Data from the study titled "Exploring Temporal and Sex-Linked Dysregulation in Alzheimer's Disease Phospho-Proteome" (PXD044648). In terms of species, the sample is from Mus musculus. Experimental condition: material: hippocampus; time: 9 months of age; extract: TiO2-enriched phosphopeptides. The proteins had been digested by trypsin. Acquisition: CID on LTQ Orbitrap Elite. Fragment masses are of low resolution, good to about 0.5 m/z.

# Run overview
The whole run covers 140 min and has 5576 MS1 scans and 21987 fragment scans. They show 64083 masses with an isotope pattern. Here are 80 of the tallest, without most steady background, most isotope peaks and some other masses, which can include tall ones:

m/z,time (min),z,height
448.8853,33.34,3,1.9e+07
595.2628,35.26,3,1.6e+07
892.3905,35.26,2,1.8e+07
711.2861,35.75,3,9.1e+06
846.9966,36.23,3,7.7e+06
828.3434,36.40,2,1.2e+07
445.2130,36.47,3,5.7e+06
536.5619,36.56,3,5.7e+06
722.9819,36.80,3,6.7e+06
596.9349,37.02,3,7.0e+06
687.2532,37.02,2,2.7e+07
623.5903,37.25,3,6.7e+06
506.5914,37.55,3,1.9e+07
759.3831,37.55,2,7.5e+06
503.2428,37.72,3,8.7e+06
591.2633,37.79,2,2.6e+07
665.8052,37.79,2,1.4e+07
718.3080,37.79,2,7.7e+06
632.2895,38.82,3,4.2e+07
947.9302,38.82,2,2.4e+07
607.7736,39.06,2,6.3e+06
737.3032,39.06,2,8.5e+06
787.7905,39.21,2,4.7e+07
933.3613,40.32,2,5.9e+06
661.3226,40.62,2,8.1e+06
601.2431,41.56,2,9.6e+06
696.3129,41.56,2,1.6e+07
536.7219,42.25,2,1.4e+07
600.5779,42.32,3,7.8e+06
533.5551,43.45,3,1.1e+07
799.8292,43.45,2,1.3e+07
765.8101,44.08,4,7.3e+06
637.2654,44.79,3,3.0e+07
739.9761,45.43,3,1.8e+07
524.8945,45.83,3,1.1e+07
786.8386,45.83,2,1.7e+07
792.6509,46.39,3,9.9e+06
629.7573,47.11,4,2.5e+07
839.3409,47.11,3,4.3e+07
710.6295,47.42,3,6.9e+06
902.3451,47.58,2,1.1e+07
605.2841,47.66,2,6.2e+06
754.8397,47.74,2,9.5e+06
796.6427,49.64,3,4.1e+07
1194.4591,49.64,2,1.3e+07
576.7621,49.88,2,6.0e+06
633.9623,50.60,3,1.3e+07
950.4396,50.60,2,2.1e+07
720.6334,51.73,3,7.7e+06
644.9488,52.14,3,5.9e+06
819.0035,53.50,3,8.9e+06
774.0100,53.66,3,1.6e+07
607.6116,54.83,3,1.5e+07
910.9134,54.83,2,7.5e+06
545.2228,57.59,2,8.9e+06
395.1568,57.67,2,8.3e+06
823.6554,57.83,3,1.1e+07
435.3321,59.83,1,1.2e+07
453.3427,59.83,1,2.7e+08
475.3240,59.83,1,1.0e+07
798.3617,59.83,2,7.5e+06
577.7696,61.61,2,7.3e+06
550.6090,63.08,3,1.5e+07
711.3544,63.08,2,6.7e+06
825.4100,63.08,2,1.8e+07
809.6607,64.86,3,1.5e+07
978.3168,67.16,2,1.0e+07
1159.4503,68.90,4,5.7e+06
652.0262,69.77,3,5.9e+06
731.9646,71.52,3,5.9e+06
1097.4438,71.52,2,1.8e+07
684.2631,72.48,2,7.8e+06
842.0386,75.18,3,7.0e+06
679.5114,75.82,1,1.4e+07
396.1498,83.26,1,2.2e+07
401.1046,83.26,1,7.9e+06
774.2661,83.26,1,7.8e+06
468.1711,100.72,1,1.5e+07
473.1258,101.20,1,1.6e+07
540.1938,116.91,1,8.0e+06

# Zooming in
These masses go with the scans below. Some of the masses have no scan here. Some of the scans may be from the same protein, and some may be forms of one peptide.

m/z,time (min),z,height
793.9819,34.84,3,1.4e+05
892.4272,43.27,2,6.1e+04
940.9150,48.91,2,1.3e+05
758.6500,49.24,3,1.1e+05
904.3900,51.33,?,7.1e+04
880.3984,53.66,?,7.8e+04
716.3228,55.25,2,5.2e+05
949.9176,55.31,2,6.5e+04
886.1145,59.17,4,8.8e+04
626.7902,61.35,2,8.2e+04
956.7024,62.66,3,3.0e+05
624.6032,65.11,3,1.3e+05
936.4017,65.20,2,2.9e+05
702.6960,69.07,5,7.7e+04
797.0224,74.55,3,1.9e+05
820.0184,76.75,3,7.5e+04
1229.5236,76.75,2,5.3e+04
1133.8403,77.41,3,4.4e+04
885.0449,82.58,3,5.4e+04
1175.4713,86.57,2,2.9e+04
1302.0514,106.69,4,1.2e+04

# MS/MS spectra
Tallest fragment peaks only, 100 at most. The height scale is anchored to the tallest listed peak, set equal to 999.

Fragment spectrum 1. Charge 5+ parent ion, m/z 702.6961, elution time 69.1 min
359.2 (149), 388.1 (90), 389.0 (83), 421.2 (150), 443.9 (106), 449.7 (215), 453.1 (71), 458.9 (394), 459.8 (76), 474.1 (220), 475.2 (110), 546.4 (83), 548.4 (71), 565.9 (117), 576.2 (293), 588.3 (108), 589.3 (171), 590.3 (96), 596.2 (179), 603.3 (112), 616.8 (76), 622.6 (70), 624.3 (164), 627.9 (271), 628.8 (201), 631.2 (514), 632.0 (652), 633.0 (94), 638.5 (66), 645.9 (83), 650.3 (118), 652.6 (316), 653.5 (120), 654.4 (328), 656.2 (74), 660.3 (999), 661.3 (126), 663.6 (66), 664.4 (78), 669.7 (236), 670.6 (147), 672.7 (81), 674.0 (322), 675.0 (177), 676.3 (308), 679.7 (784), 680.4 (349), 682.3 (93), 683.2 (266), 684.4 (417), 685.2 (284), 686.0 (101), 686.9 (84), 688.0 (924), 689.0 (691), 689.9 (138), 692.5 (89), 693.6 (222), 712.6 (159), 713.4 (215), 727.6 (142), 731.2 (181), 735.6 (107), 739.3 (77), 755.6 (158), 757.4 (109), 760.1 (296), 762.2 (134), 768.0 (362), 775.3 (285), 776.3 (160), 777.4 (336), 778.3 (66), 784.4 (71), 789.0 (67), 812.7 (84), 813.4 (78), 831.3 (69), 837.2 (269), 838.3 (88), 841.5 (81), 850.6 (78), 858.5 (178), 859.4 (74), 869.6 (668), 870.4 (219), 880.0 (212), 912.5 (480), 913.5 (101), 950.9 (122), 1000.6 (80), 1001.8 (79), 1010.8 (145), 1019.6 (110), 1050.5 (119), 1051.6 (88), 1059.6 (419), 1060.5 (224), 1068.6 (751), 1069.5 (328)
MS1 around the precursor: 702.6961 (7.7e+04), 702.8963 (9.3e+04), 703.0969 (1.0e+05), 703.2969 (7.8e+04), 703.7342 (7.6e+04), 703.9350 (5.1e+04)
Peak assignments:
mz,ion
359.2,y3 +PDK
474.1,y4 +D
603.3,y5 +E
660.3,y6 +G
775.3,y7 +D
1068.6,y19(2+)
688.0,b13(2+)
858.5,b16(2+) +PED
869.6,b24(3+)
912.5,b25(3+) +E
683.2,precursor-H3PO4(5+)
661.3,y6+i
776.3,y7+i
Interpretation: MLPHAPGVQMQAIPEDAVHEDS[Phospho]GDEDGEDPDK
P(correct): 98%

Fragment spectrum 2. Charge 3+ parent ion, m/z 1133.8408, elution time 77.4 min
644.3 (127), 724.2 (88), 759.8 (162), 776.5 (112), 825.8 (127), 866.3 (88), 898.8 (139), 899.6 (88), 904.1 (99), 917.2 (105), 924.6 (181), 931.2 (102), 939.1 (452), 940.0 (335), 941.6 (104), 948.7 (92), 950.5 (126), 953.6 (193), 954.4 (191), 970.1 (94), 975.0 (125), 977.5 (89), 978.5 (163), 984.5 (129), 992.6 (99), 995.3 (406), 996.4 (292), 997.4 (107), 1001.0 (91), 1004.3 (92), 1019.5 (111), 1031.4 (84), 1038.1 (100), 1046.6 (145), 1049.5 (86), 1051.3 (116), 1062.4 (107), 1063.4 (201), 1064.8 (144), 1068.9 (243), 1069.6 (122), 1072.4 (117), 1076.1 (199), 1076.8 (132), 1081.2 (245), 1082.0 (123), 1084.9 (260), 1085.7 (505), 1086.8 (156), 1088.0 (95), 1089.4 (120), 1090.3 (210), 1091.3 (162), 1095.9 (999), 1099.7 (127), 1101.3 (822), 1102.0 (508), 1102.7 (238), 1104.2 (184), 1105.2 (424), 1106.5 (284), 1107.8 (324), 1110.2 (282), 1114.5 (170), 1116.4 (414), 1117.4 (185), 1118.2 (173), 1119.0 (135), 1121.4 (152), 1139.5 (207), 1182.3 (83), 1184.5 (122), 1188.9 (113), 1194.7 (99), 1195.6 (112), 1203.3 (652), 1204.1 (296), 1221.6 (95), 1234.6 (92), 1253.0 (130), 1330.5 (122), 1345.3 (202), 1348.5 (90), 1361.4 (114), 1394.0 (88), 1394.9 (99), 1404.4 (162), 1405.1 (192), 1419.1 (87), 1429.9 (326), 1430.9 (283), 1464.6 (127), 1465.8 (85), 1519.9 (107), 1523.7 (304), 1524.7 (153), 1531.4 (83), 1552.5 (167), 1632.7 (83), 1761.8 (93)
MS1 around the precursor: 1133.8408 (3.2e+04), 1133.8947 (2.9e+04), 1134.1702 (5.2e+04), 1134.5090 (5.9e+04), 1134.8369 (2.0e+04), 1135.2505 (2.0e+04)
Peak assignments:
mz,ion
644.3,y5
1019.5,y8 +DLF
1464.6,y12
939.1,y16(2+)
1203.3,y21(2+)
995.3,b9
1523.7,b14
1632.7,y14-H2O
977.5,b9-H2O
978.5,b9-NH3
1101.3,precursor-H3PO4(3+)
996.4,b9+i
1524.7,b14+i
Interpretation: ELLEEGPQVQPSSEPEVSSTQEDLFDQS[Phospho]SK
P(correct): 30%
Close rivals: ELLEEGPQVQPSSEPEVSSTQEDLFDQSS[Phospho]K [25%]; ELLEEGPQVQPSSEPEVSS[Phospho]TQEDLFDQSSK [15%]; ELLEEGPQVQPSSEPEVS[Phospho]STQEDLFDQSSK [10%]; other [20%]

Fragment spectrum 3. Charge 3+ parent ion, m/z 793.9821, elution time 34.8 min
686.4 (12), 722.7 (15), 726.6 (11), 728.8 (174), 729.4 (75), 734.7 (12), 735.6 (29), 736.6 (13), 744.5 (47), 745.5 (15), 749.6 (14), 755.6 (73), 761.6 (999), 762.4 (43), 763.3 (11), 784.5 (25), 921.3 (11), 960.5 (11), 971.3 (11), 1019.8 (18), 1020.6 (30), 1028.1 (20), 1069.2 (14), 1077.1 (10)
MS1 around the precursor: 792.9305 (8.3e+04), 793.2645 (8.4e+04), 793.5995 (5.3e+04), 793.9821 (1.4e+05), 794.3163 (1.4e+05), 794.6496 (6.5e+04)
Peak assignments:
mz,ion
761.6,precursor-H3PO4(3+)
Interpretation: VQS[Phospho]QEETRSDEEDRAS[Phospho]EPK
P(correct): 45%
Close rivals: VQS[Phospho]QEETRS[Phospho]DEEDRASEPK [20%]; VQSQEETRS[Phospho]DEEDRAS[Phospho]EPK [10%]; VQSQEET[Phospho]RSDEEDRAS[Phospho]EPK [5%]; other [20%]

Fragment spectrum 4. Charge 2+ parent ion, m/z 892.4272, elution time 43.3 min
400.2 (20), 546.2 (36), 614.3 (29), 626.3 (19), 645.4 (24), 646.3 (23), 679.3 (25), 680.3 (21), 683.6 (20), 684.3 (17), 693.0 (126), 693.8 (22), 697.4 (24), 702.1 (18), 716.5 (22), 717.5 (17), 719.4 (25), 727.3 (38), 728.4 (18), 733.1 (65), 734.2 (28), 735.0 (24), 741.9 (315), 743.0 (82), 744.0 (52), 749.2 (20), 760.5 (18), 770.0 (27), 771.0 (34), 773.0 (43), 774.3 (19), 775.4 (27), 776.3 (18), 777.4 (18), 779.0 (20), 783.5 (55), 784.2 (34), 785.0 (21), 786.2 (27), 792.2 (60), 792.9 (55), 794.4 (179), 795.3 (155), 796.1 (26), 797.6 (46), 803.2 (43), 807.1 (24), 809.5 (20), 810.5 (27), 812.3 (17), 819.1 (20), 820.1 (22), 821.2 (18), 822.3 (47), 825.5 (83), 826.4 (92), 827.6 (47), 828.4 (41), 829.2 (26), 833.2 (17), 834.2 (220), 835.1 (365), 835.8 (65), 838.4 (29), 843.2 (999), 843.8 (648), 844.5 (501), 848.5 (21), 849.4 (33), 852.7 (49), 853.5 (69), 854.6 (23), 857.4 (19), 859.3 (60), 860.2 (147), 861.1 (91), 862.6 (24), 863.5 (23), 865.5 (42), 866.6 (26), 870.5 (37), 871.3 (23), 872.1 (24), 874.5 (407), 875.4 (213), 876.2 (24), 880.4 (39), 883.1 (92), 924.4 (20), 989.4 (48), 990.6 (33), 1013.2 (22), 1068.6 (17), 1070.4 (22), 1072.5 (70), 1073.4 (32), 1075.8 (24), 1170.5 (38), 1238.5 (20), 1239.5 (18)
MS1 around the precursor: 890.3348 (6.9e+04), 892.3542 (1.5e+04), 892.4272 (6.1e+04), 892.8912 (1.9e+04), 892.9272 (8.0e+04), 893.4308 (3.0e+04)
Peak assignments:
mz,ion
546.2,y5
645.4,y6 +V
716.5,y7 +A
860.2,y9 +GS
989.4,y10 +E
1170.5,y11 +T[Phospho]
741.9,y14(2+) +PSK
614.3,b6
1238.5,b12
1072.5,y11-H3PO4
693.0,y14-H3PO4(2+)
697.4,b7-H3PO4
826.4,b8-H3PO4
843.2,precursor-H3PO4(2+)
827.6,b8-H3PO4+i
861.1,y9+i
990.6,y10+i
1073.4,y11-H3PO4+i
1239.5,b12+i
Interpretation: LSTPSKT[Phospho]EGSAVQAEAK
P(correct): 90%
Close rivals: LSTPS[Phospho]KTEGSAVQAEAK [5%]

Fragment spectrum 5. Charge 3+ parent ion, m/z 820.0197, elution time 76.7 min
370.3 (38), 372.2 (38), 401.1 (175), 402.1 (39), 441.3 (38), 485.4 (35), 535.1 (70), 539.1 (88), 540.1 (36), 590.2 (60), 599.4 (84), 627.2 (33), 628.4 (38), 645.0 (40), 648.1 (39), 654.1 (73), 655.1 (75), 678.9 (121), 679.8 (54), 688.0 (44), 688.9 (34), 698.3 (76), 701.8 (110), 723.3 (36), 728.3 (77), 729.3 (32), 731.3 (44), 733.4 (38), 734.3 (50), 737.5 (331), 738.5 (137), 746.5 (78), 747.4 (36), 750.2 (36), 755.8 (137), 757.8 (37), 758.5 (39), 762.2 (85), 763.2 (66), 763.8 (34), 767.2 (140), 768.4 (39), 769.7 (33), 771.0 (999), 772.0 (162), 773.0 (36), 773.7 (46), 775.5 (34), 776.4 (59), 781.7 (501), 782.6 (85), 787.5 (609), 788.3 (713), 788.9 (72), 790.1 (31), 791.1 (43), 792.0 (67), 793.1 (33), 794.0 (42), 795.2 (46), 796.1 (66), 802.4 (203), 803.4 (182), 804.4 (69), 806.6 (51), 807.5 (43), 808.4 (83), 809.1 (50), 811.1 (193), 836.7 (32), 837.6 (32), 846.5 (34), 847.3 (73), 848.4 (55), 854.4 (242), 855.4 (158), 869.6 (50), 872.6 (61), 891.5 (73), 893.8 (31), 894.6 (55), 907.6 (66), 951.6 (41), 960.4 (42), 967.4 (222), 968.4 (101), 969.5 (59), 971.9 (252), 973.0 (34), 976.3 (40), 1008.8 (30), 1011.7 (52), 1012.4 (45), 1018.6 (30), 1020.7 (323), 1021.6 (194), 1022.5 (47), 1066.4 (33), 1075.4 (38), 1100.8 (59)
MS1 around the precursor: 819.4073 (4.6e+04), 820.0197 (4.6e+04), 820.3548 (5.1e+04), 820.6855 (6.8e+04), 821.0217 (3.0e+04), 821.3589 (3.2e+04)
Peak assignments:
mz,ion
372.2,y3 +PQK
539.1,y4 +S[Phospho]
767.2,y6 +ID
854.4,y7 +S
967.4,y8 +I
1066.4,y9 +V
971.9,y17(2+)
1020.7,y18(2+) +P
847.3,b7
976.3,b8 +E
1075.4,b9 +V
401.1,b3-H2O
737.5,b13-H2O(2+)
787.5,precursor-H3PO4(3+)
402.1,b3-H2O+i
540.1,y4+i
768.4,y6+i
855.4,y7+i
968.4,y8+i
Interpretation: EEC[Carbamidomethyl]PEAMEVETSVISIDS[Phospho]PQK
P(correct): 99%

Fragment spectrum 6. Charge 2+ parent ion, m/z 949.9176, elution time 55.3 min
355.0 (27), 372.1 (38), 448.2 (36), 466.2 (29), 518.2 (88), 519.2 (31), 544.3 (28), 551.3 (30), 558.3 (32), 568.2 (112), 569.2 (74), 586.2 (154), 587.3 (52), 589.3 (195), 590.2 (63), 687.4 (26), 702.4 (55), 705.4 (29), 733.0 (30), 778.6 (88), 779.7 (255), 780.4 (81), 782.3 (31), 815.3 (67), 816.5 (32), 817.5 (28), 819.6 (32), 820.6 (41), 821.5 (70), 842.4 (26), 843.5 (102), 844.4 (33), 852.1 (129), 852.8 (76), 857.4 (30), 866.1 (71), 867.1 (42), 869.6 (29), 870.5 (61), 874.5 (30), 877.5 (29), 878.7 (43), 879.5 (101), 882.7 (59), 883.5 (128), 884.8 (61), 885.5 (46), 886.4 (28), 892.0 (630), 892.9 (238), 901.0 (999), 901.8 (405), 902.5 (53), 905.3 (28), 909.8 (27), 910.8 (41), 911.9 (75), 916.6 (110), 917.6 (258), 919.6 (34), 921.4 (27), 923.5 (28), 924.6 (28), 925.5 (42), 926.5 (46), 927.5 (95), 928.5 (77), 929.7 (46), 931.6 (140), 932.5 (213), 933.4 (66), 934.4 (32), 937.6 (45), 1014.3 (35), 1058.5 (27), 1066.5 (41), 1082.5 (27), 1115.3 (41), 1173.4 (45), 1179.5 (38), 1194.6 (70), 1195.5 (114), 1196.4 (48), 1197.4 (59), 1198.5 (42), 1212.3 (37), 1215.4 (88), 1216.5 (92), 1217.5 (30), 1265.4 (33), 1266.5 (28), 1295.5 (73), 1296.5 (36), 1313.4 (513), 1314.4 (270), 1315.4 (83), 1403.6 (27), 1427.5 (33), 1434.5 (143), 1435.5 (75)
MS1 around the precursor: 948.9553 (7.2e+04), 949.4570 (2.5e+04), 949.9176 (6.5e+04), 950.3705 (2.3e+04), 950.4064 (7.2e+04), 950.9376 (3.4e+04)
Peak assignments:
mz,ion
544.3,y5
927.5,y8 +S[Phospho]TD
1014.3,y9 +S
1115.3,y10 +T
1216.5,y11 +T
1313.4,y12 +P
372.1,b3 +WGQ
586.2,b5 +TL
885.5,b8 +PTT
916.6,y9-H3PO4
1215.4,y12-H3PO4
1295.5,y12-H2O
355.0,b3-NH3
568.2,b5-H2O
901.0,precursor-H3PO4(2+)
587.3,b5+i
886.4,b8+i
1217.5,y11+i
1314.4,y12+i
Interpretation: WGQTLPTTSS[Phospho]TDEGNPK
P(correct): 50%
Close rivals: WGQTLPTTSST[Phospho]DEGNPK [25%]; WGQTLPTTS[Phospho]STDEGNPK [10%]

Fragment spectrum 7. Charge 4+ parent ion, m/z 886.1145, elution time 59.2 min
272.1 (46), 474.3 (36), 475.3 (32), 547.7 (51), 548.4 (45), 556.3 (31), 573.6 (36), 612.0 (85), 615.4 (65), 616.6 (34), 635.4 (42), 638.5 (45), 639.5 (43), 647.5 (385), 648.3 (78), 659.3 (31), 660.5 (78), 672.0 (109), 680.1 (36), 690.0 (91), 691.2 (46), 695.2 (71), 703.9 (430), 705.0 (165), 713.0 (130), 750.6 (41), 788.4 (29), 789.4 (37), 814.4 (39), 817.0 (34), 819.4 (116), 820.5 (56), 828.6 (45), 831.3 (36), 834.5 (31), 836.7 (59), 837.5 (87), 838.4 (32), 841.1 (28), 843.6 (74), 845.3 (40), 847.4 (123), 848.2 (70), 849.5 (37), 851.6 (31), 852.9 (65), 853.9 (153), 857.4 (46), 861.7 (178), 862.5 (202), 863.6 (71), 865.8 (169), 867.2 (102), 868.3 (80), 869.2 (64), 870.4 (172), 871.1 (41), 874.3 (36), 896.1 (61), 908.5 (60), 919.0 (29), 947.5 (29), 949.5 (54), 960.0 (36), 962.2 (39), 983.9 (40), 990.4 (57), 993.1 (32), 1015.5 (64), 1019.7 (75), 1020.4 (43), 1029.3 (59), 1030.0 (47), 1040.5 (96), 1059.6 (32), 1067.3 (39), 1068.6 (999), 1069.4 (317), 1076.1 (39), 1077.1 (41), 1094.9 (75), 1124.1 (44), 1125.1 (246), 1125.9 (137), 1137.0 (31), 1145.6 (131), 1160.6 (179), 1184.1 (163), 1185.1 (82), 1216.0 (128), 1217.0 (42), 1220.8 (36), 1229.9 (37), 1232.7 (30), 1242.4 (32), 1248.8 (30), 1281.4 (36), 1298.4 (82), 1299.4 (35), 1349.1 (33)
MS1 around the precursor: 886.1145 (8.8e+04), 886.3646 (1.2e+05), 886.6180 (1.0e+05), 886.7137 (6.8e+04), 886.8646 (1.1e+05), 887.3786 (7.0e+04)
Peak assignments:
mz,ion
862.5,y15(2+)
1068.6,y19(2+)
713.0,y19(3+)
1125.1,y20(2+) +I
1160.6,y21(2+) +A
1298.4,y23(2+) +M[Oxidation]Q
819.4,b8
947.5,b9 +Q
612.0,b11(2+) +M[Oxidation]Q
647.5,b12(2+) +A
703.9,b13(2+) +I
1145.6,y11-H3PO4
861.7,precursor-H3PO4(4+)
820.5,b8+i
Interpretation: M[Oxidation]LPHAPGVQM[Oxidation]QAIPEDAVHEDS[Phospho]GDEDGEDPDK
P(correct): 98%

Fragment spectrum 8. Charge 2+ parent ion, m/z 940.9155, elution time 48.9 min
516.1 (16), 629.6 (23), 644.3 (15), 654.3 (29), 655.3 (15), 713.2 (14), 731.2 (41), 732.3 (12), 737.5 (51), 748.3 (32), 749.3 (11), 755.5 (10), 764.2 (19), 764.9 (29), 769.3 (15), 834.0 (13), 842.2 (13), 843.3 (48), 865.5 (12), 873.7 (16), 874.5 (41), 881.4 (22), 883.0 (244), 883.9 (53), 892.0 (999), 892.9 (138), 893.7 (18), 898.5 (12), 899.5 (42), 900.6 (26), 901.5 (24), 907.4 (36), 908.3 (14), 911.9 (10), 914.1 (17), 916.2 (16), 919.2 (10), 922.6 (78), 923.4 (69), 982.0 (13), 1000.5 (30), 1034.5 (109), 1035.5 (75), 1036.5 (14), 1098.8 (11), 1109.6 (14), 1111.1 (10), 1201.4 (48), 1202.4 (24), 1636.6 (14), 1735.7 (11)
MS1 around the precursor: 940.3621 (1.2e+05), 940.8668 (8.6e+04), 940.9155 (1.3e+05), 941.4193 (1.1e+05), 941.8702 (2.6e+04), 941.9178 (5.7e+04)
Peak assignments:
mz,ion
899.5,y8
1000.5,y9 +T
629.6,y11(2+) +QE
737.5,y13(2+) +SE
654.3,b6-H3PO4
1636.6,b15-H3PO4
892.0,precursor-H3PO4(2+)
655.3,b6-H3PO4+i
900.6,y8+i
Interpretation: [Gln->pyro-Glu]-QES[Phospho]SEQETPTRGELVK
P(correct): 85%
Close rivals: [Gln->pyro-Glu]-QESS[Phospho]EQETPTRGELVK [10%]

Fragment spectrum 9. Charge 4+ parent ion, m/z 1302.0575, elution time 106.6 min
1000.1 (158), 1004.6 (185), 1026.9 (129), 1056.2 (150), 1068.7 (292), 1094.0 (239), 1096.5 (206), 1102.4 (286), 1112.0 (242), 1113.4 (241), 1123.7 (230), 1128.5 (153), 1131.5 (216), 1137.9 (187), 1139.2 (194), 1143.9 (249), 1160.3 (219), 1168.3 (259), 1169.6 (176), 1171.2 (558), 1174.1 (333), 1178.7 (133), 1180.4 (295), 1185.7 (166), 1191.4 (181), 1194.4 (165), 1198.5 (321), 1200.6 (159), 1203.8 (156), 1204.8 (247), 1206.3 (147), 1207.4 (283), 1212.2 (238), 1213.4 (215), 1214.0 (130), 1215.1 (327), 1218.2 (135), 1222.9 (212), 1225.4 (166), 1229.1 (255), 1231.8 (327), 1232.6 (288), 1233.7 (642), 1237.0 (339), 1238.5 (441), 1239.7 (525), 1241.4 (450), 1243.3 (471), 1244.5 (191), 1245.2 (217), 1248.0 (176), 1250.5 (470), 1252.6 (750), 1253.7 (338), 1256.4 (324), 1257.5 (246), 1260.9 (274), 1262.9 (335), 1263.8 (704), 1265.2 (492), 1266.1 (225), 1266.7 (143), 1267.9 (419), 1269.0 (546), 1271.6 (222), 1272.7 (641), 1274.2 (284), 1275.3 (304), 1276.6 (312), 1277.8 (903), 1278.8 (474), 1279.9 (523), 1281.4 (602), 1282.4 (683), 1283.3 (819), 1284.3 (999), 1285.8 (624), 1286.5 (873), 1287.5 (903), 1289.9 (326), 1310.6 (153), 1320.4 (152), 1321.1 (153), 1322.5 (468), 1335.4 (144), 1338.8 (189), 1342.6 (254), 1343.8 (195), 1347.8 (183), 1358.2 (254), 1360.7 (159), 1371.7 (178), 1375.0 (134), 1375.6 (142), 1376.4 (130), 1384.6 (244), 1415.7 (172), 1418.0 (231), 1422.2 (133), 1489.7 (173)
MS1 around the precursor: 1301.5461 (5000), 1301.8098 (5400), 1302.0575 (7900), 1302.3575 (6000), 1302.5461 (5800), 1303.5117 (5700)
Peak assignments: none
Interpretation: no peptide assigned

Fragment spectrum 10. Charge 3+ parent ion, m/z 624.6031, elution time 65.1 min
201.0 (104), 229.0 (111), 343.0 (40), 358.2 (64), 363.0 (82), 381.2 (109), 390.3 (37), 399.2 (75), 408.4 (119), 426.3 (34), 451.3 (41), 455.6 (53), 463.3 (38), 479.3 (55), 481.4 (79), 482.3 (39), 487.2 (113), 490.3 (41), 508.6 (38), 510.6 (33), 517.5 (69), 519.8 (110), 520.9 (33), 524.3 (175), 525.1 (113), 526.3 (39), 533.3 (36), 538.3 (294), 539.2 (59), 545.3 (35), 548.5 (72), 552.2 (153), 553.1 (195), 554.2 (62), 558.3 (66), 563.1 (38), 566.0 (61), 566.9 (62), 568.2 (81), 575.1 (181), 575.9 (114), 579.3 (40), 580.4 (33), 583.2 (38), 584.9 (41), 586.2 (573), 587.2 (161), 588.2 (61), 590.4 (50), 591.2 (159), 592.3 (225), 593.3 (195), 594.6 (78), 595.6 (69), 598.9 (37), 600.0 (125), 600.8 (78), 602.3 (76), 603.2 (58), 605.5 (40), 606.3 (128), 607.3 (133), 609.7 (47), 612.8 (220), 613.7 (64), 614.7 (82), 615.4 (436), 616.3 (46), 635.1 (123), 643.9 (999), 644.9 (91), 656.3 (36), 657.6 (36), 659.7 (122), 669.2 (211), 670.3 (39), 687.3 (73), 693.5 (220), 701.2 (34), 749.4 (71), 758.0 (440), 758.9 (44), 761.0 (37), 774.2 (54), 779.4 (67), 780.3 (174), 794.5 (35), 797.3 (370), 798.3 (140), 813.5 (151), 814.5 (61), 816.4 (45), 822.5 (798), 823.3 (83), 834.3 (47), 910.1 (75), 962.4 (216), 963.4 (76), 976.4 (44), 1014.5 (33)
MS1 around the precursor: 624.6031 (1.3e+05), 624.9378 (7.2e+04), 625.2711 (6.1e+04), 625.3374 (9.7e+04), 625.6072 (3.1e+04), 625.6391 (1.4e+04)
Peak assignments:
mz,ion
669.2,y5
797.3,y6 +Q
519.8,y8(2+) +QL
643.9,y10(2+) +TM[Oxidation]
693.5,y11(2+) +V
758.0,y12(2+) +E
822.5,y13(2+) +E
229.0,b2 +DL
358.2,b3 +E
487.2,b4 +E
586.2,b5 +V
687.3,b6 +T
834.3,b7 +M[Oxidation]
962.4,b8 +Q
538.3,b9(2+) +L
659.7,b11(2+) +QD
780.3,y6-NH3
568.2,b5-H2O
201.0,a2
592.3,precursor-H3PO4(3+)
587.2,b5+i
670.3,y5+i
798.3,y6+i
963.4,b8+i
Interpretation: DLEEVTM[Oxidation]QLQDT[Phospho]PEK
P(correct): 99%

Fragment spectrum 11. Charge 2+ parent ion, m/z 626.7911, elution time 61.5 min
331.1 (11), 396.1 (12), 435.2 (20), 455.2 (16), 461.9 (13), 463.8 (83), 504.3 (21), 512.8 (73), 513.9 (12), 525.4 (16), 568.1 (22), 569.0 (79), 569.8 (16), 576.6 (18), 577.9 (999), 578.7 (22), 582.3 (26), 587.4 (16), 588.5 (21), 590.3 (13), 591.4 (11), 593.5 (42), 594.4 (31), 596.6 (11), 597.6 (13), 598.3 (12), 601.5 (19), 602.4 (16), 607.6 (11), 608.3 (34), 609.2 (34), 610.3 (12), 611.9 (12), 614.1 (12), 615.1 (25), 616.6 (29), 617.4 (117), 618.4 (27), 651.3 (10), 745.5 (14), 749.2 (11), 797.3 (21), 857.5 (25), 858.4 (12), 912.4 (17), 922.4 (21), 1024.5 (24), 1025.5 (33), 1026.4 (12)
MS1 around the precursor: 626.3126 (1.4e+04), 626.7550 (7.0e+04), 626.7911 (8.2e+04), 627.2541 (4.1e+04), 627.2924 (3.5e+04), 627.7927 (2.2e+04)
Peak assignments:
mz,ion
504.3,y4
857.5,y7 +PQQ
1024.5,y8 +S[Phospho]
512.8,y8(2+)
463.8,y8-H3PO4(2+)
651.3,b6-H3PO4
577.9,precursor-H3PO4(2+)
617.4,precursor-H2O(2+)
858.4,y7+i
Interpretation: DLS[Phospho]PQQMVVR
P(correct): 90%

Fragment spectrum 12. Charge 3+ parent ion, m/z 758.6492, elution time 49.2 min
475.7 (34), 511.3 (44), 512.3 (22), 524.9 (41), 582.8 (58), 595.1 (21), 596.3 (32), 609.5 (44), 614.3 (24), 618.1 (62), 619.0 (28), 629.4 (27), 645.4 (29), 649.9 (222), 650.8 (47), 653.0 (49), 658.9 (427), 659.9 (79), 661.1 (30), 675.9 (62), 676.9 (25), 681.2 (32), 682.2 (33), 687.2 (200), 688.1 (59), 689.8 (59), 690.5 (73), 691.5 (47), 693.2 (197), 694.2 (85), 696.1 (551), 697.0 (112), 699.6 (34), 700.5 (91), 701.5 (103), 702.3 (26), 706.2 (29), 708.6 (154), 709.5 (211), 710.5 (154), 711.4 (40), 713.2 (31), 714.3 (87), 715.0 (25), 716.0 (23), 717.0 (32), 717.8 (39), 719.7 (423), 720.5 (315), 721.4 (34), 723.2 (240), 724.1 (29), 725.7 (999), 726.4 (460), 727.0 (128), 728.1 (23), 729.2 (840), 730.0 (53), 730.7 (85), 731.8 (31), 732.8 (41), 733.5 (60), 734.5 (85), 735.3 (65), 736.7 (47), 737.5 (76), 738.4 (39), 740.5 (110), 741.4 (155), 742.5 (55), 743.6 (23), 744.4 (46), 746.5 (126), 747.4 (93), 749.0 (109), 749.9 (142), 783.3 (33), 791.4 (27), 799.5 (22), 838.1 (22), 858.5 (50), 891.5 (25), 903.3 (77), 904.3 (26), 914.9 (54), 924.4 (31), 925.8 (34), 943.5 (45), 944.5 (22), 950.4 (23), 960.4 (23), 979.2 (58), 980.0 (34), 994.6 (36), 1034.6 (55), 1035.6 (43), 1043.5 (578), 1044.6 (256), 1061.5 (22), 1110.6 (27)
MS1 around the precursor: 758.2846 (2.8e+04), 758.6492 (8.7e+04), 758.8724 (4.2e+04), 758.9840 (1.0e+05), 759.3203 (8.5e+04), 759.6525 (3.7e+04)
Peak assignments:
mz,ion
1110.6,y11
950.4,b8
1043.5,b19(2+)
729.2,b20(3+) +V
696.1,y7 or b19(3+)
725.7,precursor-H3PO4(3+)
Interpretation: DHRTS[Phospho]ASDVDADNNHLGAEVA
P(correct): 55%
Close rivals: DHRT[Phospho]SASDVDADNNHLGAEVA [25%]; DHRTSAS[Phospho]DVDADNNHLGAEVA [20%]

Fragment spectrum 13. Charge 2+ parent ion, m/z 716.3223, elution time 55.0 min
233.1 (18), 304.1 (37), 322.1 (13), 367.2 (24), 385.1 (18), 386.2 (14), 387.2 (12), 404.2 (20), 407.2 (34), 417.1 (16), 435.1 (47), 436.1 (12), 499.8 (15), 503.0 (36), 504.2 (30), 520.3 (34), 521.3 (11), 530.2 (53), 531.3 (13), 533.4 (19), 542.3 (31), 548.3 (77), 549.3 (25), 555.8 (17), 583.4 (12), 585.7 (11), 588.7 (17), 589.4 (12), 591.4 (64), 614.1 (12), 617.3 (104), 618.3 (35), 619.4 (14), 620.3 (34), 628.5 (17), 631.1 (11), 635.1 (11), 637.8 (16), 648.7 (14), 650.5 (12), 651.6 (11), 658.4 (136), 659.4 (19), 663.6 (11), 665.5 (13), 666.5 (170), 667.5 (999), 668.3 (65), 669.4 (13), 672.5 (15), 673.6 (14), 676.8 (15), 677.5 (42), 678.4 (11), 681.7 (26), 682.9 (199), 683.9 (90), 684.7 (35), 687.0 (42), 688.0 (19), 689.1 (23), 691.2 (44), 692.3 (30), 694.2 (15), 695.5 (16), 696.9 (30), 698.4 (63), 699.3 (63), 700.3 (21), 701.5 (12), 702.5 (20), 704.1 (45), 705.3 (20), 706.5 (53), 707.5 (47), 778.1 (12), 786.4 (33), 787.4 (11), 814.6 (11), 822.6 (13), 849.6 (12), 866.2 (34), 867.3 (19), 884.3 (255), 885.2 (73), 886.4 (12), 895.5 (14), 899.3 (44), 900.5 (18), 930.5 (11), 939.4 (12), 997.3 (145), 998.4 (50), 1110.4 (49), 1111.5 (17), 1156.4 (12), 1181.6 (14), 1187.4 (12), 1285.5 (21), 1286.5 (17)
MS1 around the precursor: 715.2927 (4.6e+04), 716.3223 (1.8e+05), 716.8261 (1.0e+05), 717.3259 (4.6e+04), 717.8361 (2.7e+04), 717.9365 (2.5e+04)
Peak assignments:
mz,ion
404.2,y3 +QEK
620.3,y5 +SE
884.3,y7 +S[Phospho]P
997.3,y8 +L
1110.4,y9 +L
591.4,y10(2+) +A
435.1,b4
548.3,b5 +L
1285.5,b11
699.3,y6-H2O
786.4,y7-H3PO4
866.2,y7-H2O
542.3,y10-H3PO4(2+)
304.1,b3-H2O
530.2,b5-H2O
617.3,b6-H3PO4
407.2,a4
520.3,a5
667.5,precursor-H3PO4(2+)
436.1,b4+i
531.3,b5-H2O+i
549.3,b5+i
618.3,b6-H3PO4+i
787.4,y7-H3PO4+i
867.3,y7-H2O+i
885.2,y7+i
998.4,y8+i
1111.5,y9+i
1286.5,b11+i
Interpretation: YSALLS[Phospho]PSEQEK
P(correct): 90%
Close rivals: YSALLSPS[Phospho]EQEK [10%]

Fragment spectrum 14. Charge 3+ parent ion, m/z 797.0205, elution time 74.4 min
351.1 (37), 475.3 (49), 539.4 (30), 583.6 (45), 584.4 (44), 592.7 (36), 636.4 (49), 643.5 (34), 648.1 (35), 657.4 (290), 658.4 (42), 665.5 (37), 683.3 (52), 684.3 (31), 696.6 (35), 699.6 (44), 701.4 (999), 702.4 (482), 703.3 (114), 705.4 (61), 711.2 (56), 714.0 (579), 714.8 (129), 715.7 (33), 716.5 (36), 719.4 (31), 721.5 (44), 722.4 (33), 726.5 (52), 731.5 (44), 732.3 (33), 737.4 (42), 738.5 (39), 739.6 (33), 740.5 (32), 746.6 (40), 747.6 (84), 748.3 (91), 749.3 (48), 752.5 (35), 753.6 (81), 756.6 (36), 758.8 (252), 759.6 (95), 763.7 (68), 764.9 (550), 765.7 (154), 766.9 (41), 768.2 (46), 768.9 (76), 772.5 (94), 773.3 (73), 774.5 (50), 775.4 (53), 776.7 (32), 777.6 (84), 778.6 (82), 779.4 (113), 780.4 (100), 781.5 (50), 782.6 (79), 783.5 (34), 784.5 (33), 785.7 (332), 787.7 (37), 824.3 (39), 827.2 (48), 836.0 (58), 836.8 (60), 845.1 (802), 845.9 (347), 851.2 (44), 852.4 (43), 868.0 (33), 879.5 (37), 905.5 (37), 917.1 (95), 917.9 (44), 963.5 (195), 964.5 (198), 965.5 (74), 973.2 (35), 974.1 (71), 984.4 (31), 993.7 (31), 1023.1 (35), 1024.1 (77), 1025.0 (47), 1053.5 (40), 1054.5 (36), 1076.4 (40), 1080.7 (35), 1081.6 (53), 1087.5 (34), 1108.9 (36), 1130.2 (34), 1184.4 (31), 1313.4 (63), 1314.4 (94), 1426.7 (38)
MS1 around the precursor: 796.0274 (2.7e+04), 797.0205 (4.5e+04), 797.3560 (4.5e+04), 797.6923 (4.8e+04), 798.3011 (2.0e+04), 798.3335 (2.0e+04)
Peak assignments:
mz,ion
475.3,y4
701.4,y6 +PE
963.5,y8 +YV
1076.4,y9 +I
711.2,b6
984.4,b9 +SAD
1184.4,b11 +SI
1313.4,b12 +E
657.4,b12(2+)
1426.7,b13 +I
714.0,b13(2+)
845.1,b15(2+) +YV
702.4,y6+i
Interpretation: QNS[Phospho]ATESADSIEIYVPEAQTR
P(correct): 65%
Close rivals: QNSAT[Phospho]ESADSIEIYVPEAQTR [30%]

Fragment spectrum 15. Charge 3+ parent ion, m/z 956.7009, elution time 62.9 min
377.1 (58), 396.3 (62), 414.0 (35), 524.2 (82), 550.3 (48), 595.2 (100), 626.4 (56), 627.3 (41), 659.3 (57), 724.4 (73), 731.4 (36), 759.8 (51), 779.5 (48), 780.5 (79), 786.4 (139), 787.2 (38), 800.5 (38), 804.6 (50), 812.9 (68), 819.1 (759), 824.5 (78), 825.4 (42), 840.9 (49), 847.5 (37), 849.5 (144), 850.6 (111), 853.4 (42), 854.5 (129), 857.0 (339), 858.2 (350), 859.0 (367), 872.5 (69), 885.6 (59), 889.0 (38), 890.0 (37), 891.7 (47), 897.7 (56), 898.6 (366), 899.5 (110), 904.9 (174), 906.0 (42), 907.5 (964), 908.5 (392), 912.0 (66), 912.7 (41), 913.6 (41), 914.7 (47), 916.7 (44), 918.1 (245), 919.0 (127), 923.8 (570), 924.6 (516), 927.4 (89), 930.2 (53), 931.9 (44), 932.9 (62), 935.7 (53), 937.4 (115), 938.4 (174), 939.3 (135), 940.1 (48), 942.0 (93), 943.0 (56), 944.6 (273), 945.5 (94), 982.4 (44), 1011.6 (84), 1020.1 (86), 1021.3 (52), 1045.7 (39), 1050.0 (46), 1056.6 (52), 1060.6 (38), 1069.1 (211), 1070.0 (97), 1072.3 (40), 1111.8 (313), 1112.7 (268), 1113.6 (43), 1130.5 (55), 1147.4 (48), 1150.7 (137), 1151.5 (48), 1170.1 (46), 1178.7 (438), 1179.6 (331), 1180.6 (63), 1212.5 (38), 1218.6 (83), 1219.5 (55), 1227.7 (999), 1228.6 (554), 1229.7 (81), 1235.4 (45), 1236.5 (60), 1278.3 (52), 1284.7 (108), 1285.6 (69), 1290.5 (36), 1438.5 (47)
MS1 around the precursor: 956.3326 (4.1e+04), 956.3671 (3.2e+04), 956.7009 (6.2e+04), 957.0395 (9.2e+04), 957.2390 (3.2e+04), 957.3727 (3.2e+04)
Peak assignments:
mz,ion
779.5,y12(2+)
872.5,y14(2+) +AD
1011.6,y16(2+) +DY
1069.1,y17(2+) +D
1150.7,y18(2+) +Y
1227.7,y20(2+) +PG
819.1,y20(3+)
1284.7,y21(2+) +N
857.0,y21(3+)
731.4,b7
904.9,y15-H3PO4(2+)
1020.1,y17-H3PO4(2+)
1218.6,y20-H2O(2+)
1235.4,y21-H3PO4(2+)
396.3,b4-H2O
550.3,b6-H2O
1178.7,y19(2+) or y20-H3PO4(2+)
923.8,precursor-H3PO4(3+)
Interpretation: EGINPGYDDYADS[Phospho]DEDQHDAYLER at M+1
P(correct): 50%
Close rivals: other [50%]

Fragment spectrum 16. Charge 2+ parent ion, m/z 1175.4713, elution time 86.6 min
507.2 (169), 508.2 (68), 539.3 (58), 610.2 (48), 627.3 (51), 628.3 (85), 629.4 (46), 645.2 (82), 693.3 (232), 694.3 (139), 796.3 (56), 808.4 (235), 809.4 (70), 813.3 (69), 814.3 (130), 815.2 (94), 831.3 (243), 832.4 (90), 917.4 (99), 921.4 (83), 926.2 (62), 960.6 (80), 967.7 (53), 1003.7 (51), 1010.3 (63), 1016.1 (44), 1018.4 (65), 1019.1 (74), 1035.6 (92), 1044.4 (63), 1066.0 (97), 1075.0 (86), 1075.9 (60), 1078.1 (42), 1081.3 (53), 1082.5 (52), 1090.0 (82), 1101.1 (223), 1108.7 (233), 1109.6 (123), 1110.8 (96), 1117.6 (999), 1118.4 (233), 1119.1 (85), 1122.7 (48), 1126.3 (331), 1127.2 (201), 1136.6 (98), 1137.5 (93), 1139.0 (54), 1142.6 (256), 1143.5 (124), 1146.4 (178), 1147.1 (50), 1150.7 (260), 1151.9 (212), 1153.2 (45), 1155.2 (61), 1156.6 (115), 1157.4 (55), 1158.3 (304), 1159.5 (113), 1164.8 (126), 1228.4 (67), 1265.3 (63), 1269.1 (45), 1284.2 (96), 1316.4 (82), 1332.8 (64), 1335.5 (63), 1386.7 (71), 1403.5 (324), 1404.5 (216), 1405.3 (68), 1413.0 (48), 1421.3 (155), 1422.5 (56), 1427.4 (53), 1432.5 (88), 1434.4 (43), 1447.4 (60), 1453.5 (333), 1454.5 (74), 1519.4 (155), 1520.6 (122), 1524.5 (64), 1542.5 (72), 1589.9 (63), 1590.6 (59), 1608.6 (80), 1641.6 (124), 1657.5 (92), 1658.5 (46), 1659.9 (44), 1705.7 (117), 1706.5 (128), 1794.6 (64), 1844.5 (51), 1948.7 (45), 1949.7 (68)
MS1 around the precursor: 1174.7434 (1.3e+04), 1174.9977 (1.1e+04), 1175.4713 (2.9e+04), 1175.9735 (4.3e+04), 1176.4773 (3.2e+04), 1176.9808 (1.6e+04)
Peak assignments:
mz,ion
507.2,y5
693.3,y7 +GE
808.4,y8 +D
921.4,y9 +L
1035.6,y10 +N
1150.7,y11 +D
1432.5,y13 +S[Phospho]D
1519.4,y14 +S
1705.7,y15 +W
1948.7,y17 +GW
1075.0,y19(2+) +IS
645.2,b6
831.3,b7 +W
1542.5,b13
1657.5,b14 +D
627.3,b6-H2O
628.3,b6-NH3
813.3,b7-H2O
814.3,b7-NH3
1524.5,b13-H2O
1126.3,precursor-H3PO4(2+)
508.2,y5+i
629.4,b6-NH3+i
809.4,y8+i
832.4,b7+i
1151.9,y11+i
1520.6,y14+i
1658.5,b14+i
1706.5,y15+i
Interpretation: SNISGWWSS[Phospho]DDNLDGEGGAFR
P(correct): 80%
Close rivals: SNISGWWS[Phospho]SDDNLDGEGGAFR [20%]

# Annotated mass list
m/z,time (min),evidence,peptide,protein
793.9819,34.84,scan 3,VQS[Phospho]QEETRSDEEDRAS[Phospho]EPK (only a guess),"Zc3h18, if the peptide is right"
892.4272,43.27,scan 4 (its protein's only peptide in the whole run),LSTPSKT[Phospho]EGSAVQAEAK (site uncertain),Agap2 (rests on one peptide)
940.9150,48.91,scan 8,[Gln->pyro-Glu]-QES[Phospho]SEQETPTRGELVK (site uncertain),Sptbn4
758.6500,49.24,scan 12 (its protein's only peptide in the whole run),DHRTS[Phospho]ASDVDADNNHLGAEVA (site uncertain),Sema4a (rests on one peptide)
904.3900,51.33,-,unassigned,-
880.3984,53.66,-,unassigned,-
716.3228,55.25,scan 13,YSALLS[Phospho]PSEQEK (site uncertain),Acap2
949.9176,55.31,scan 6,WGQTLPTTSS[Phospho]TDEGNPK (site uncertain),Sptbn4
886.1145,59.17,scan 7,M[Oxidation]LPHAPGVQM[Oxidation]QAIPEDAVHEDS[Phospho]GDEDGEDPDK,Hdac2
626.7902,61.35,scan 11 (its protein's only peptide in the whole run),DLS[Phospho]PQQMVVR,Hars2 (rests on one peptide)
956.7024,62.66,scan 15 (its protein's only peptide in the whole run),EGINPGYDDYADS[Phospho]DEDQHDAYLER at M+1 (only a guess),"Ssrp1, if the peptide is right (rests on one peptide)"
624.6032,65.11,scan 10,DLEEVTM[Oxidation]QLQDT[Phospho]PEK,Gabbr2
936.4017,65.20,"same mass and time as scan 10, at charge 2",DLEEVTM[Oxidation]QLQDT[Phospho]PEK,Gabbr2
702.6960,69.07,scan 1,MLPHAPGVQMQAIPEDAVHEDS[Phospho]GDEDGEDPDK,Hdac2
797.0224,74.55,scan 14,QNS[Phospho]ATESADSIEIYVPEAQTR (site uncertain),Dlgap4
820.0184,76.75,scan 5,EEC[Carbamidomethyl]PEAMEVETSVISIDS[Phospho]PQK,Tp53bp1
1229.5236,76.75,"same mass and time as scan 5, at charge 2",EEC[Carbamidomethyl]PEAMEVETSVISIDS[Phospho]PQK,Tp53bp1
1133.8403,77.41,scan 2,ELLEEGPQVQPSSEPEVSSTQEDLFDQS[Phospho]SK (site uncertain),Tp53bp1
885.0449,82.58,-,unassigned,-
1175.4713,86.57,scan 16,SNISGWWSS[Phospho]DDNLDGEGGAFR (site uncertain),Dlgap4
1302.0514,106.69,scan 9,unassigned,-

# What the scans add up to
- Scans 2 and 5: 2 peptides of TP53-binding protein 1 (Tp53bp1, P70399). These scans cover residues 286-315 and 702-722 of its 1969 residues.
- Scans 6 and 8: 2 peptides of Spectrin beta chain (Sptbn4, Q8VIE5). These scans cover residues 2299-2314 and 2532-2548 of its 2561 residues.
- Scans 14 and 16: 2 peptides of Disks large-associated protein 4 (Dlgap4, B1AZP2). These scans cover residues 199-219 and 971-991 of its 992 residues.